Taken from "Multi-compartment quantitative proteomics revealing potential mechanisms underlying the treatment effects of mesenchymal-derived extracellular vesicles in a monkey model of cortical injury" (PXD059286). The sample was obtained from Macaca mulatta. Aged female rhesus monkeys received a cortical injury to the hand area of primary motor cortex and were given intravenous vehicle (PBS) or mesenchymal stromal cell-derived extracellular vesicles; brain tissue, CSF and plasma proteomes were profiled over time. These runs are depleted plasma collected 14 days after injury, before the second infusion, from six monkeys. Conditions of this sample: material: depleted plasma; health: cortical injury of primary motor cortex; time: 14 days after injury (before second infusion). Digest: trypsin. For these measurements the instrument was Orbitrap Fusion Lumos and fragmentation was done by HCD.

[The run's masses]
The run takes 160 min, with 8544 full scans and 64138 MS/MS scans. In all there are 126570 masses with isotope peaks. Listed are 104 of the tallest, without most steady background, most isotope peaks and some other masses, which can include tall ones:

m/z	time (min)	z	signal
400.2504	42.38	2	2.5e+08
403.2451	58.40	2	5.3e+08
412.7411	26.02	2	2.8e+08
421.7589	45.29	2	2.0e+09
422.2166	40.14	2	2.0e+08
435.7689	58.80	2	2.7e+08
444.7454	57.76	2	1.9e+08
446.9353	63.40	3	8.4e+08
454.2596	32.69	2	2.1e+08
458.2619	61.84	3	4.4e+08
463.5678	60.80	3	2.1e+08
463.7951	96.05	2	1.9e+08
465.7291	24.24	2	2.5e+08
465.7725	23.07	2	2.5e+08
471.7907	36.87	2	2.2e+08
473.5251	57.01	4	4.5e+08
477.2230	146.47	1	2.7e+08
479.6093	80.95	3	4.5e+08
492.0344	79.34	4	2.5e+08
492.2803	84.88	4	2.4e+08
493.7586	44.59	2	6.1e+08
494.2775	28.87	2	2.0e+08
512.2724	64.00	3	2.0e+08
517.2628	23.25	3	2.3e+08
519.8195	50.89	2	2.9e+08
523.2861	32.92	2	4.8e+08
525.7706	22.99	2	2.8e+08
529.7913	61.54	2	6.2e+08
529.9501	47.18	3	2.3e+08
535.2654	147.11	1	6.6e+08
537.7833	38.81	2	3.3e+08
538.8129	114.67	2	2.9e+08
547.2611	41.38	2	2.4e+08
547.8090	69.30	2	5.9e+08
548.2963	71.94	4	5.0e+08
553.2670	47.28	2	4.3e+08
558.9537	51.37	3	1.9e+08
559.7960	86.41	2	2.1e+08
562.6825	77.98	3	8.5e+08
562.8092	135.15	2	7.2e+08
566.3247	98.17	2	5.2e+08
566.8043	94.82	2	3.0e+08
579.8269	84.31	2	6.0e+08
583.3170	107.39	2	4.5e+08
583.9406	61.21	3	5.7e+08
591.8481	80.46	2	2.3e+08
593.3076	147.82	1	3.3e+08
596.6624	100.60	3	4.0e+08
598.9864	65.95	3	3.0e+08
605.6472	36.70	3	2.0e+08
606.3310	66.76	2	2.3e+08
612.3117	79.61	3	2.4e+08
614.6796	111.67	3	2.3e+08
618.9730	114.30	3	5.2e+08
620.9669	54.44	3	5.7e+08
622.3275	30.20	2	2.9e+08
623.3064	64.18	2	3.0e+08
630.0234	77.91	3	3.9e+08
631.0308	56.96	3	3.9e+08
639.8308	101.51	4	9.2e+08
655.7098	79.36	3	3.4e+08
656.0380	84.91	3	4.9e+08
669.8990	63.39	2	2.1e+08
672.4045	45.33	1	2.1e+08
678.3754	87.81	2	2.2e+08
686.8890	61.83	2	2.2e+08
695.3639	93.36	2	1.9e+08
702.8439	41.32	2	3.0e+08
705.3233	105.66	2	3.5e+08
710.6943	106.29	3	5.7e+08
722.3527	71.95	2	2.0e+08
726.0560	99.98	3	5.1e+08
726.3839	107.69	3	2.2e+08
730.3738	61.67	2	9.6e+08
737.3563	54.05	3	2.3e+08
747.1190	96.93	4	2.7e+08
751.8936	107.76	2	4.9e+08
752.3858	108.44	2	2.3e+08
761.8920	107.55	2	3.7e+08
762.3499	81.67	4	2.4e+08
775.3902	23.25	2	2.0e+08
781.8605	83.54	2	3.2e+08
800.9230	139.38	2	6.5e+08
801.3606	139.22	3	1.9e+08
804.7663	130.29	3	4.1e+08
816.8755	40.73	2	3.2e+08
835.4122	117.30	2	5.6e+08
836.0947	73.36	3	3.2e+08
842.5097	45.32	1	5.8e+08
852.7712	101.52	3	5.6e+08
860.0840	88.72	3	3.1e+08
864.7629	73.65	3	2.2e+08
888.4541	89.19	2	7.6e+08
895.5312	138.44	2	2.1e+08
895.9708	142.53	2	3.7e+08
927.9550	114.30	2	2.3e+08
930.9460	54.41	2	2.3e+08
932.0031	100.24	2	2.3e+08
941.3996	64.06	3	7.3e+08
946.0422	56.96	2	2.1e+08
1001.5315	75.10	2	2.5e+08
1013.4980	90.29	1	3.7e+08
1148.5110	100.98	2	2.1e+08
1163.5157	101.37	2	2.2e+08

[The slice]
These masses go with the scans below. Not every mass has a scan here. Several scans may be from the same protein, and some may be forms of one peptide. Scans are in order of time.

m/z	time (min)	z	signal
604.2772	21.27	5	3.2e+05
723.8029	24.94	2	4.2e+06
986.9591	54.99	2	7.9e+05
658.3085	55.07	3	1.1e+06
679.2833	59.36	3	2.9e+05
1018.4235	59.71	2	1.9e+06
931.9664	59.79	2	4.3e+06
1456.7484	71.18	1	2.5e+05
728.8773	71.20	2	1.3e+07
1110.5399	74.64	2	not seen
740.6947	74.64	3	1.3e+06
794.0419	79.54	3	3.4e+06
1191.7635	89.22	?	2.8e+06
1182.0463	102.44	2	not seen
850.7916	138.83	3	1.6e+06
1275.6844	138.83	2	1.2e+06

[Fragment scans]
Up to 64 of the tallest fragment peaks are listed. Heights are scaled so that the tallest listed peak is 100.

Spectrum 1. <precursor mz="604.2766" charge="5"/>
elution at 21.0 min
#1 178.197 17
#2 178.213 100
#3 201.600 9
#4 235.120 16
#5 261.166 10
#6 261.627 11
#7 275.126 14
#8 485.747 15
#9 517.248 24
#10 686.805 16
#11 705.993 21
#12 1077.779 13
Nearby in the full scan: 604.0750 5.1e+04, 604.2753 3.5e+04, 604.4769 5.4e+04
Top candidate: SNSIM(ox)DSFC(cam)VQQAEDC(cam)LNEKSRLNR
Estimated confidence: possible, 60%
Interpreted peaks: none

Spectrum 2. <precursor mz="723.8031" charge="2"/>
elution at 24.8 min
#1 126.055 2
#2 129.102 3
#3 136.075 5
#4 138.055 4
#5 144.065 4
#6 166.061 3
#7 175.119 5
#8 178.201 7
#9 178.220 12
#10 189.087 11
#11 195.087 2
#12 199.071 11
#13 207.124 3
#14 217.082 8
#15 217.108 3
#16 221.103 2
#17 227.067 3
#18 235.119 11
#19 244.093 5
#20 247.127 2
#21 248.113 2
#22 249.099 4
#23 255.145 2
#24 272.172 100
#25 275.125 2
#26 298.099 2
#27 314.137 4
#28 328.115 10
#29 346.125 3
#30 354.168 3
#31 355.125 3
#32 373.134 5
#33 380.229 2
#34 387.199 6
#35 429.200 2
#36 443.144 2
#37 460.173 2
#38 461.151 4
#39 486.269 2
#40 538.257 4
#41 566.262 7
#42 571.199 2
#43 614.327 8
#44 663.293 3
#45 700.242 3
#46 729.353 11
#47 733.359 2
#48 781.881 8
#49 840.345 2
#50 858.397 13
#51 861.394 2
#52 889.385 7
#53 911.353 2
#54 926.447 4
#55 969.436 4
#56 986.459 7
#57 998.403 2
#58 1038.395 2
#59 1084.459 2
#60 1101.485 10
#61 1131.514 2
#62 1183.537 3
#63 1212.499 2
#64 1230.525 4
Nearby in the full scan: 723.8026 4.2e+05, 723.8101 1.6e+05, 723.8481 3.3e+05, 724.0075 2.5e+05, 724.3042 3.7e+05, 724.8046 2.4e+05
Top candidate: DTEDQEDQVDPR
Estimated confidence: confident, 99%
Interpreted peaks:
y2	272.17
y7	858.40
b2-H2O	199.07
y6	729.35
a2	189.09
y9	1101.49
b3-H2O	328.12
y5	614.33
b2	217.08
y8	986.46
y3	387.20
y1	175.12
int(EDQ)	373.13
int(DQ)	244.09
b4	461.15
y8-NH3	969.44
y10	1230.53
int(EDQ-H2O)	355.13
b3	346.13
b6-H2O	700.24
y4	486.27
y2-NH3	255.15
y9-NH3	1084.46
b5-H2O	571.20
b4-H2O	443.14

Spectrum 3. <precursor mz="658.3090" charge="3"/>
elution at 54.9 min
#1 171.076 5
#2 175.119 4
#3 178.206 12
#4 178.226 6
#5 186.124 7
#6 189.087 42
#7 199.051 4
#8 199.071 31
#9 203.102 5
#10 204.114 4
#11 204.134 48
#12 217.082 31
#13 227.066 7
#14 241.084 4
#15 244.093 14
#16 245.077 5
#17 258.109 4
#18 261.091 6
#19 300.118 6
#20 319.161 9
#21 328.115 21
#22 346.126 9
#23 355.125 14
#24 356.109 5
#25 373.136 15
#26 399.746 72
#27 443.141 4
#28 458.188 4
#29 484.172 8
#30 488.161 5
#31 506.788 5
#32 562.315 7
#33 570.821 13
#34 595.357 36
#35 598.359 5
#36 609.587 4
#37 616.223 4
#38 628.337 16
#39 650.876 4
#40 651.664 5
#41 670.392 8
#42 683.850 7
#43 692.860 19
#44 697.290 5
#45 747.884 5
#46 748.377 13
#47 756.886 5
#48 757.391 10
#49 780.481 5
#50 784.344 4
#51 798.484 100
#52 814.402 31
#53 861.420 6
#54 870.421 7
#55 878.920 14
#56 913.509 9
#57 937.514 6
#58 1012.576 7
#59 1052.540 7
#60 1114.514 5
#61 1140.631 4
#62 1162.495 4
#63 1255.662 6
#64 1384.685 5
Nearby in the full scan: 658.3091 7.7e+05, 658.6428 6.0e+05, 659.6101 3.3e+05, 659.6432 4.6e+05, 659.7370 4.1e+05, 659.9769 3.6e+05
Relative to scan 2, the neutral mass is about 526.31 Da heavier. Shared peaks include scan 2's b2 and b3. Shifted by that mass: that scan's y2 to 798.48 (y7 here), y3 to 913.51 (y8 here), y4 to 1012.58 (y9 here), y5 to 1140.63 (y10 here), y6 to 1255.66 (y11 here).
Top candidate: DTEDQEDQVDPRLIDGK
Estimated confidence: confident, 99%
Interpreted peaks:
y7	798.48
y7 2+	399.75
y2	204.13
a2	189.09
int(PRLID)	595.36
b2	217.08
b2-H2O	199.07
y14 2+	814.40
b3-H2O	328.12
y12 2+	692.86
y11 2+	628.34
int(EDQ)	373.14
int(EDQ-H2O)	355.13
int(DQ)	244.09
y15 2+	878.92
y13-NH3 2+	748.38
y10 2+	570.82
y3	319.16
y8	913.51
b3	346.13
int(ED-H2O)	227.07
y2-H2O	186.12
y10-NH3 2+	562.32
y9	1012.58
y12-H2O 2+	683.85
y11	1255.66
y13 2+	756.89
y9 2+	506.79
int(ED)	245.08
y7-H2O	780.48
y13-H2O 2+	747.88
int(DQED)	488.16
int(QE)	258.11
int(DQVD)	458.19
b4-H2O	443.14
y10	1140.63

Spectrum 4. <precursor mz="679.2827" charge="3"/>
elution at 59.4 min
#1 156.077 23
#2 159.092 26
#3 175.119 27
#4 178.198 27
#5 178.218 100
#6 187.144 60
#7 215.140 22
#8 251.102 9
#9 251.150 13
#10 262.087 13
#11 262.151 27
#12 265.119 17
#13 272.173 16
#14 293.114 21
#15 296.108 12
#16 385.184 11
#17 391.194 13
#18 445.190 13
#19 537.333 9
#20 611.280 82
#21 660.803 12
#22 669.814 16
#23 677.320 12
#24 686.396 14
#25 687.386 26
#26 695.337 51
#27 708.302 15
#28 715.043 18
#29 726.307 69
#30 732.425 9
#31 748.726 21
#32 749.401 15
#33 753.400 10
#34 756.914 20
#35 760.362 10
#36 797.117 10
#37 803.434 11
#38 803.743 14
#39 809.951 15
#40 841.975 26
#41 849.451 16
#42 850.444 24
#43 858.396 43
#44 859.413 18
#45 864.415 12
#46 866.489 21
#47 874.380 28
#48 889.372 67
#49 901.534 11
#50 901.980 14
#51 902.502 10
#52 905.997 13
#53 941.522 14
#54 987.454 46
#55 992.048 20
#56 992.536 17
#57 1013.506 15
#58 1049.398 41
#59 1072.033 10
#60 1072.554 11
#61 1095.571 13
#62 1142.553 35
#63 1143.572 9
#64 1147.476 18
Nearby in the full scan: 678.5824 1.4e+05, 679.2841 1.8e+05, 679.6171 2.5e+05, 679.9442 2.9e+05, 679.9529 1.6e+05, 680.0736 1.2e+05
Top candidate: LHDTLDYEC(cam)YDGYESR
Estimated confidence: confident, 99%
Interpreted peaks:
y5	611.28
y6	726.31
y7	889.37
b6	695.34
b7	858.40
y8	1049.40
y2	262.15
y1	175.12
b9	1147.48
y6-H2O	708.30
b2	251.15
y3	391.19
y7 2+	445.19
b6-H2O	677.32

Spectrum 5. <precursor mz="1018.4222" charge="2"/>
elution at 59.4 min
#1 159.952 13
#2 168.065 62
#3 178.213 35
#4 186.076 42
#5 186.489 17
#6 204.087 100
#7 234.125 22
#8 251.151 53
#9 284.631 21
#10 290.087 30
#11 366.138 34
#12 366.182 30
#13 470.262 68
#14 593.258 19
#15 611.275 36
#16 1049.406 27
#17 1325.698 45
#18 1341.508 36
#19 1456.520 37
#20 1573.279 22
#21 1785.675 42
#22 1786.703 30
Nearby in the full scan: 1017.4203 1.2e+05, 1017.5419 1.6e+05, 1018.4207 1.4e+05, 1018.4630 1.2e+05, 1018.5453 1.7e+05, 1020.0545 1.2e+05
The same neutral mass as scan 4, in a different charge state and at about the same time. Recurring here: scan 4's b2, y5 and y8.
Top candidate: LHDTLDYEC(cam)YDGYESR
Estimated confidence: probable, 90%
Interpreted peaks:
b2	251.15
y14	1785.68
y11	1456.52
y5	611.28
y10	1341.51
b3	366.18
y8	1049.41
y5-H2O	593.26

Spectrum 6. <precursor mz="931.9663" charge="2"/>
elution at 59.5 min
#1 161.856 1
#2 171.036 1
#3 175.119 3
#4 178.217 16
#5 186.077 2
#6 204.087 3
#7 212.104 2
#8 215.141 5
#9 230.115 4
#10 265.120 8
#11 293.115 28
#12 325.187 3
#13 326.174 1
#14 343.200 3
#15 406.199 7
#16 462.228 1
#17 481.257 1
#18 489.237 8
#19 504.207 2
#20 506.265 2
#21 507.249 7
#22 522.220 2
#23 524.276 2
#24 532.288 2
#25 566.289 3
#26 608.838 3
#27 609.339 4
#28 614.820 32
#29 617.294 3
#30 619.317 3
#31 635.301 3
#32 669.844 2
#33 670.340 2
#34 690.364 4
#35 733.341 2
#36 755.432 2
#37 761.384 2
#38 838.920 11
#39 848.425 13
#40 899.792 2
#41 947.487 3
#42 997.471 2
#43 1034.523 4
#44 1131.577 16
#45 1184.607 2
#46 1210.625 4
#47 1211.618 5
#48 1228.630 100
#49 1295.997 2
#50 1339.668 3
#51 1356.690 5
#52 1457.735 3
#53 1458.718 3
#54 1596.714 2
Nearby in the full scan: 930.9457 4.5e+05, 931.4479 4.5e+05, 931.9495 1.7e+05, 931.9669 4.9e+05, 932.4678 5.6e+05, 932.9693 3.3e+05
Top candidate: YELTQPPSVSAASGQTAR
Estimated confidence: confident, 99%
Interpreted peaks:
y13	1228.63
y13 2+	614.82
b2	293.12
y12	1131.58
y9	848.43
a2	265.12
b4-H2O	489.24
b3	406.20
b4	507.25
y14	1356.69
int(LT)	215.14
y13-NH3	1211.62
int(TQ)	230.12
y11	1034.52
y13-H2O	1210.63
b5-H2O	617.29
int(LTQ)	343.20
y15	1457.74
b5	635.30
y14-NH3	1339.67
y12 2+	566.29
y10	947.49
int(LTQ-H2O)	325.19
y1	175.12
y6	619.32
y14-NH3 2+	670.34
y5	532.29
int(TQ-H2O)	212.10
y8	761.38
y14-H2O 2+	669.84

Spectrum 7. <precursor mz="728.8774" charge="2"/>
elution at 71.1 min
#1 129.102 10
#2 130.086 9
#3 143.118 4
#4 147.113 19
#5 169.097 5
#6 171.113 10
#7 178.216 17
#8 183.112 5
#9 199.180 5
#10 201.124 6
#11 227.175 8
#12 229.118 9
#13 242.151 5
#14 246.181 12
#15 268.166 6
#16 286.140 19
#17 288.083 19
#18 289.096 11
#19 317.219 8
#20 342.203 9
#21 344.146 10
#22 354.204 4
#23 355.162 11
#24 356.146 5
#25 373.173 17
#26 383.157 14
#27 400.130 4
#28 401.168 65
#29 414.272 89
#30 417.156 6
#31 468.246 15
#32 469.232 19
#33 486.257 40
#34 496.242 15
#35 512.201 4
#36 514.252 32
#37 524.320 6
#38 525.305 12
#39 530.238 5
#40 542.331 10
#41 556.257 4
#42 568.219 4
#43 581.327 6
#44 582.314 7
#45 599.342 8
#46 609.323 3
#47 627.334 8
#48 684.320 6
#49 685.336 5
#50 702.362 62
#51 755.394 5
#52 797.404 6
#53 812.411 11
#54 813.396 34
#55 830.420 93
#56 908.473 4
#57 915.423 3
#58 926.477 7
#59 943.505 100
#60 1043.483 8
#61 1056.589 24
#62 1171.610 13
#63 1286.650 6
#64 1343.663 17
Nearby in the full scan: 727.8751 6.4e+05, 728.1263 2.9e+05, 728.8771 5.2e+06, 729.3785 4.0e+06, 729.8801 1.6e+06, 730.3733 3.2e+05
Top candidate: LGDDLLQC(cam)QPAVK
Estimated confidence: confident, 99%
Interpreted peaks:
y8	943.51
y7	830.42
y4	414.27
b4	401.17
y6	702.36
a5	486.26
y7-NH3	813.40
b5	514.25
y9	1056.59
int(GDD)	288.08
y1	147.11
b3	286.14
y12	1343.66
a4	373.17
b5-H2O	496.24
b4-H2O	383.16
y10	1171.61
y2	246.18
y5-NH3	525.31
int(QC(cam))	289.10
y1-H2O	129.10
b2	171.11
y5	542.33
int(DDL)	344.15
int(DL)	229.12
int(DLL)	342.20
y1-NH3	130.09
b6	627.33
b9	1043.48
int(LL)	227.18
a6	599.34
y3	317.22
y8-NH3	926.48
y11	1286.65
int(QC(cam)Q)	417.16
int(PAV)	268.17
int(DL-CO)	201.12
int(PA)	169.10
int(LL-CO)	199.18
y6-NH3	685.34
b7	755.39
int(LQC(cam)Q)	530.24
int(LQ)	242.15
a2	143.12
b8	915.42
b6-H2O	609.32

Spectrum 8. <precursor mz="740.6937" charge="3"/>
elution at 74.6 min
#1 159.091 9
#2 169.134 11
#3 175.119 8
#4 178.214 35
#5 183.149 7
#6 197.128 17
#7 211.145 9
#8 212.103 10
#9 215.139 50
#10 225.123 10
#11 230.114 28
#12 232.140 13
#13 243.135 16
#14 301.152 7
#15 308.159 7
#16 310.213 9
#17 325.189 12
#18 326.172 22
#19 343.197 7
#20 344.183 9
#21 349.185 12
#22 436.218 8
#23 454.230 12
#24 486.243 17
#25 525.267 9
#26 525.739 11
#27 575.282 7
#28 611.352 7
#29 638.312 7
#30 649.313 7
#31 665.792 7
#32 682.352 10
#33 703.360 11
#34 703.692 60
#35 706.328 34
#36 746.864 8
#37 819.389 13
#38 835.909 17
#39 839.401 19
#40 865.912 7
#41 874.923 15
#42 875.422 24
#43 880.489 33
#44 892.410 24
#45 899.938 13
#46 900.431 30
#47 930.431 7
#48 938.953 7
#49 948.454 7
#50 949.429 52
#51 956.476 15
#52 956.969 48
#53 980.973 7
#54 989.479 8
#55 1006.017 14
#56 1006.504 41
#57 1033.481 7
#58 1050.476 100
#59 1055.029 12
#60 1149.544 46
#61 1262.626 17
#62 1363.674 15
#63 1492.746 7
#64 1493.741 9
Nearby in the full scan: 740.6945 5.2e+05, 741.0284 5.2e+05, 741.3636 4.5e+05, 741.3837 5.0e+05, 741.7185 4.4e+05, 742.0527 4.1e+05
Top candidate: ELTQAGQETLVTGWGYHSSR
Estimated confidence: confident, 99%
Interpreted peaks:
y9	1050.48
y8	949.43
a2	215.14
y10	1149.54
y6	706.33
int(TQ)	230.11
y7	892.41
y16 2+ isotope	875.42
b3-H2O	326.17
y15 2+	839.40
y11	1262.63
y4	486.24
b2	243.14
y16 2+	874.92
y12	1363.67
b4-H2O	454.23
int(LTQ-H2O)	325.19
y3	349.19
y9 2+	525.74
b2-H2O	225.12
int(TQ-H2O)	212.10
y12 2+	682.35
b3	344.18
imm. W	159.09
b5-H2O	525.27
y1	175.12
y18 2+	989.48
y13 2+	746.86
y10 2+	575.28
y17 2+	938.95
y16-H2O 2+	865.91
y17-NH3 2+	930.43
int(TQA)	301.15
y5	649.31
y18-NH3 2+	980.97
int(LTQ)	343.20

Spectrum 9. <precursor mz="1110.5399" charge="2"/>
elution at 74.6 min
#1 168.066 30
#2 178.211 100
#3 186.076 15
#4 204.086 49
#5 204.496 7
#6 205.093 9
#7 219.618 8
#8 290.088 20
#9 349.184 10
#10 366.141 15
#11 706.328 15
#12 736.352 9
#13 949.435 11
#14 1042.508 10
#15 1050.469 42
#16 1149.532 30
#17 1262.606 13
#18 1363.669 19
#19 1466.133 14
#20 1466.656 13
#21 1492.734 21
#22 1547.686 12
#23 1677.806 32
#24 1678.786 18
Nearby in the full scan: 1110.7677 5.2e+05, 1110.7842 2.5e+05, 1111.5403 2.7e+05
Same neutral mass as scan 8, in a different charge state and at about the same time. Shared peaks include scan 8's y3, y6, y8, y9, y10, y11 and y12.
Top candidate: ELTQAGQETLVTGWGYHSSR
Estimated confidence: probable, 90%
Interpreted peaks:
y9	1050.47
y15	1677.81
y10	1149.53
y13	1492.73
y12	1363.67
y6	706.33
y11	1262.61
y8	949.44
y3	349.18

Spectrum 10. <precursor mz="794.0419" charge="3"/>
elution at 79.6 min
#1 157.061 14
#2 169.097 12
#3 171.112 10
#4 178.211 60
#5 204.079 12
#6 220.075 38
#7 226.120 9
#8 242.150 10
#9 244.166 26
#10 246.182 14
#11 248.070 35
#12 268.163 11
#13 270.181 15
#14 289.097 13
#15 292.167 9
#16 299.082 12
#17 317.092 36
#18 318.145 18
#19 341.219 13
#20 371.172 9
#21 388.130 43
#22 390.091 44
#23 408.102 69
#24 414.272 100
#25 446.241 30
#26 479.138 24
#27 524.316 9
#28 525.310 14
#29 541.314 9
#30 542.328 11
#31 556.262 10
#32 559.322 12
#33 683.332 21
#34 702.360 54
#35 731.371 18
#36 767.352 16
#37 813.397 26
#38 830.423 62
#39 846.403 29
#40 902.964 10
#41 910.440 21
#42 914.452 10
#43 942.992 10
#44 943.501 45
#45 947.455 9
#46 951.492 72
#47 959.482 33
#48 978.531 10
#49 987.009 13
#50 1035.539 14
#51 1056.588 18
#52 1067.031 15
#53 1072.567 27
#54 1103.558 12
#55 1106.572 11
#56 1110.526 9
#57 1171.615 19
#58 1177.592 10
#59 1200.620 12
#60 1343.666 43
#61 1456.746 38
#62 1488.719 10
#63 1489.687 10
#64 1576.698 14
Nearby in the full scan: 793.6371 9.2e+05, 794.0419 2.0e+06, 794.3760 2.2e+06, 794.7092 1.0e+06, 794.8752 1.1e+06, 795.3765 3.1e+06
Against scan 7, this peptide measures about 923.36 Da heavier. Shared peaks include scan 7's y4, y5, y6, y7, y8, y9, y10 and y12.
Top candidate: C(cam)SC(cam)APGYKLGDDLLQC(cam)QPAVK
Estimated confidence: confident, 99%
Interpreted peaks:
y4	414.27
y17 2+	951.49
b3	408.10
y7	830.42
y6	702.36
y8	943.50
b3-H2O	390.09
y12	1343.67
y13	1456.75
a2	220.08
b2	248.07
int(PGYK)	446.24
y7-NH3	813.40
b4	479.14
y10	1171.62
y9	1056.59
int(PGY)	318.15
y19 2+	1067.03
y2	246.18
y5-NH3	525.31
int(QC(cam))	289.10
y18 2+	987.01
int(AP)	169.10
int(PGYKL)	559.32
y5	542.33
y17-NH3 2+	942.99
int(LG)	171.11
y16 2+	902.96
int(LQ)	242.15
int(QP)	226.12
y20 2+	1110.53
int(YK)	292.17

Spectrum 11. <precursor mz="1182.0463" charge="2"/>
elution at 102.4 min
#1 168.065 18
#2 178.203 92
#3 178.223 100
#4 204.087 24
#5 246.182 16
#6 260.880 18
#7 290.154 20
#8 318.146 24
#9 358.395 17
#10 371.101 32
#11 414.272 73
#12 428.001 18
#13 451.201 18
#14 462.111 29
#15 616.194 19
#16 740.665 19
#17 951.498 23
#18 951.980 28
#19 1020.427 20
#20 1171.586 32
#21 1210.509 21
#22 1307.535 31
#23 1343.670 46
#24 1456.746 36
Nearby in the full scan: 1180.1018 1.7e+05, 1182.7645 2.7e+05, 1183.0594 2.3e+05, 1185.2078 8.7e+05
Top candidate: C(pyrocam)SC(cam)APGYKLGDDLLQC(cam)QPAVK
Estimated confidence: possible, 40%
Interpreted peaks:
y4	414.27
y12	1343.67
y13	1456.75
b4	462.11
int(PGY)	318.15
y17 2+	951.50
b9	1020.43
b6	616.19
y2	246.18

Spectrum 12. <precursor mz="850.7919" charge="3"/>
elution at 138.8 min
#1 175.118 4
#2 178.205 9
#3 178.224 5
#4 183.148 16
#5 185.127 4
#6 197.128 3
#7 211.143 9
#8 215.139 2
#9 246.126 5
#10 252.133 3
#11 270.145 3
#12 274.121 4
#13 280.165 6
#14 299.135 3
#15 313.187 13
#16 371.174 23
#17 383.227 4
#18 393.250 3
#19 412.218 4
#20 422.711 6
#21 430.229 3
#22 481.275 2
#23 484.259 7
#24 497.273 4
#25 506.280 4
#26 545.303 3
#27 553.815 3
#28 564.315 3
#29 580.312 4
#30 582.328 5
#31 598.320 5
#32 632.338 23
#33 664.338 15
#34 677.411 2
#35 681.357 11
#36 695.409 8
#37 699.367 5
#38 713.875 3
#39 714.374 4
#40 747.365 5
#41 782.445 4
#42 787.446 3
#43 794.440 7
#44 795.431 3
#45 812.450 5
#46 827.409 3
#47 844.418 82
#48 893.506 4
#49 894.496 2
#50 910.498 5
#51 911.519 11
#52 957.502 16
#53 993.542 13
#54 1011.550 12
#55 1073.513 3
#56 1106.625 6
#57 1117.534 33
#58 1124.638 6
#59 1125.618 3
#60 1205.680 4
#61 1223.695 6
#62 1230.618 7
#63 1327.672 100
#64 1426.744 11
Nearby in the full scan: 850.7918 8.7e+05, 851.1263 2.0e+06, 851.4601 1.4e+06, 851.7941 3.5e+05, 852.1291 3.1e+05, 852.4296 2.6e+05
Top candidate: LAQPATLSQTIVPIC(cam)LPDSGLAER
Estimated confidence: confident, 99%
Interpreted peaks:
y12	1327.67
y8	844.42
y10	1117.53
y6	632.34
int(PIC(cam))	371.17
int(PI-CO)	183.15
y9	957.50
y12 2+	664.34
b10-H2O	993.54
b3	313.19
b10	1011.55
y13	1426.74
int(PI)	211.14
b7	695.41
int(PIC(cam)L)	484.26
y11	1230.62
b12	1223.70
y8 2+	422.71
b11	1124.64
b11-H2O	1106.63
b6	582.33
int(IC(cam)-CO)	246.13
int(PATLSQ)	598.32
b9	910.50
y7	747.37
y1	175.12
b2	185.13
y13 2+ isotope	714.37
int(IC(cam))	274.12
int(PATL)	383.23
b12-H2O	1205.68
b8	782.45
y5	545.30
int(PAT)	270.15
int(PAT-H2O)	252.13
int(TLSQ)	430.23
y13 2+	713.88
b6-H2O	564.32
int(VP)	197.13
b7-H2O	677.41
b5	481.28
int(TL)	215.14

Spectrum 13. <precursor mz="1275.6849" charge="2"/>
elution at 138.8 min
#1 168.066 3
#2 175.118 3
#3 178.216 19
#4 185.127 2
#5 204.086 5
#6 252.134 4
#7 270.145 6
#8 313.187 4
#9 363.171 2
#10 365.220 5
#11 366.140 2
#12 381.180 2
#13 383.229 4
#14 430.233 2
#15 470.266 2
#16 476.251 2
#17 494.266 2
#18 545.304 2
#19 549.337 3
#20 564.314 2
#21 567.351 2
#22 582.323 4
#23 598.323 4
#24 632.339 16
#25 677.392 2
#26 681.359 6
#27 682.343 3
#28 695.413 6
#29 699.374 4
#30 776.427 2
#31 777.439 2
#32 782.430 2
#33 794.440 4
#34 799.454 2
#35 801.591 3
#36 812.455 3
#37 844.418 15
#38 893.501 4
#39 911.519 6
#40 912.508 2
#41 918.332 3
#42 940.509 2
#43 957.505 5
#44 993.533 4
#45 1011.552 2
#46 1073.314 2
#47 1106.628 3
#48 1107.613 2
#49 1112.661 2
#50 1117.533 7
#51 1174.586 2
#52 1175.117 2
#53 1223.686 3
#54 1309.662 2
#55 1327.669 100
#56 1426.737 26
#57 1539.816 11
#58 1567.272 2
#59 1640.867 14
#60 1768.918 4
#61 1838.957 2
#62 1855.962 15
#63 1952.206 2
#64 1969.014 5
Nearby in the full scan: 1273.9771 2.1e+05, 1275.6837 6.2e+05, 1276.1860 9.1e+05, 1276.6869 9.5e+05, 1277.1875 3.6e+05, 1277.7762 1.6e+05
Same neutral mass as scan 12, at another charge and at about the same time. The peaks in common include that scan's y1, y5, y6, y8, y9, y10, y12 and y13.
Top candidate: LAQPATLSQTIVPIC(cam)LPDSGLAER
Estimated confidence: confident, 99%
Interpreted peaks:
y12	1327.67
y13	1426.74
y6	632.34
y17	1855.96
y8	844.42
y15	1640.87
y14	1539.82
y10	1117.53
b7	695.41
int(PAT)	270.15
y9	957.51
y18	1969.01
int(PAT-H2O)	252.13
y16	1768.92
b6	582.32
int(PATL)	383.23
int(PATLSQ)	598.32
b10-H2O	993.53
b3	313.19
b11-H2O	1106.63
y1	175.12
b12	1223.69
b11-NH3	1107.61
b7-H2O	677.39
b6-H2O	564.31
y17-NH3	1838.96
b2	185.13
y4-H2O	470.27
b10	1011.55
int(TLSQ)	430.23
y12-H2O	1309.66
y22-NH3 2+	1175.12
b8	782.43
y5	545.30

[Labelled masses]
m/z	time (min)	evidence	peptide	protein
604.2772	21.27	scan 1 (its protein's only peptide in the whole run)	SNSIM(ox)DSFC(cam)VQQAEDC(cam)LNEKSRLNR (uncertain)	REV3L, if the peptide is right (rests on one peptide)
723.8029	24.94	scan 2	DTEDQEDQVDPR	PROC
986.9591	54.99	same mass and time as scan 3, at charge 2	DTEDQEDQVDPRLIDGK	PROC
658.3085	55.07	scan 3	DTEDQEDQVDPRLIDGK	PROC
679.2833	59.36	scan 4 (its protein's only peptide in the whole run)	LHDTLDYEC(cam)YDGYESR	Sushi domain-containing protein (G7MF06) (rests on one peptide)
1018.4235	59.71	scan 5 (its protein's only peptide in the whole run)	LHDTLDYEC(cam)YDGYESR	Sushi domain-containing protein (G7MF06) (rests on one peptide)
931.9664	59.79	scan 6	YELTQPPSVSAASGQTAR	a variant or close relative of Anti-quaternary epitope monoclonal antibody light chain (F1D888)
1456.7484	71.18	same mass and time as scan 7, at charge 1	LGDDLLQC(cam)QPAVK	PROC
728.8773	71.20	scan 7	LGDDLLQC(cam)QPAVK	PROC
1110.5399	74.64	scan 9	ELTQAGQETLVTGWGYHSSR	PROC
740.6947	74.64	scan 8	ELTQAGQETLVTGWGYHSSR	PROC
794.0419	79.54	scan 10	C(cam)SC(cam)APGYKLGDDLLQC(cam)QPAVK	PROC
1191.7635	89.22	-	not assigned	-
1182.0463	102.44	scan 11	C(pyrocam)SC(cam)APGYKLGDDLLQC(cam)QPAVK (only a guess)	PROC, if the peptide is right
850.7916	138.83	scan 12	LAQPATLSQTIVPIC(cam)LPDSGLAER	PROC
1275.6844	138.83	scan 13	LAQPATLSQTIVPIC(cam)LPDSGLAER	PROC

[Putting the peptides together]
- Scans 2, 3, 7, 8, 9, 10, 12 and 13: 6 peptides of Vitamin K-dependent protein C (PROC, A0A1D5QSH6). These scans cover residues 181-201, 222-238 and 327-370 of its 483 residues. Scan 11 may belong here too.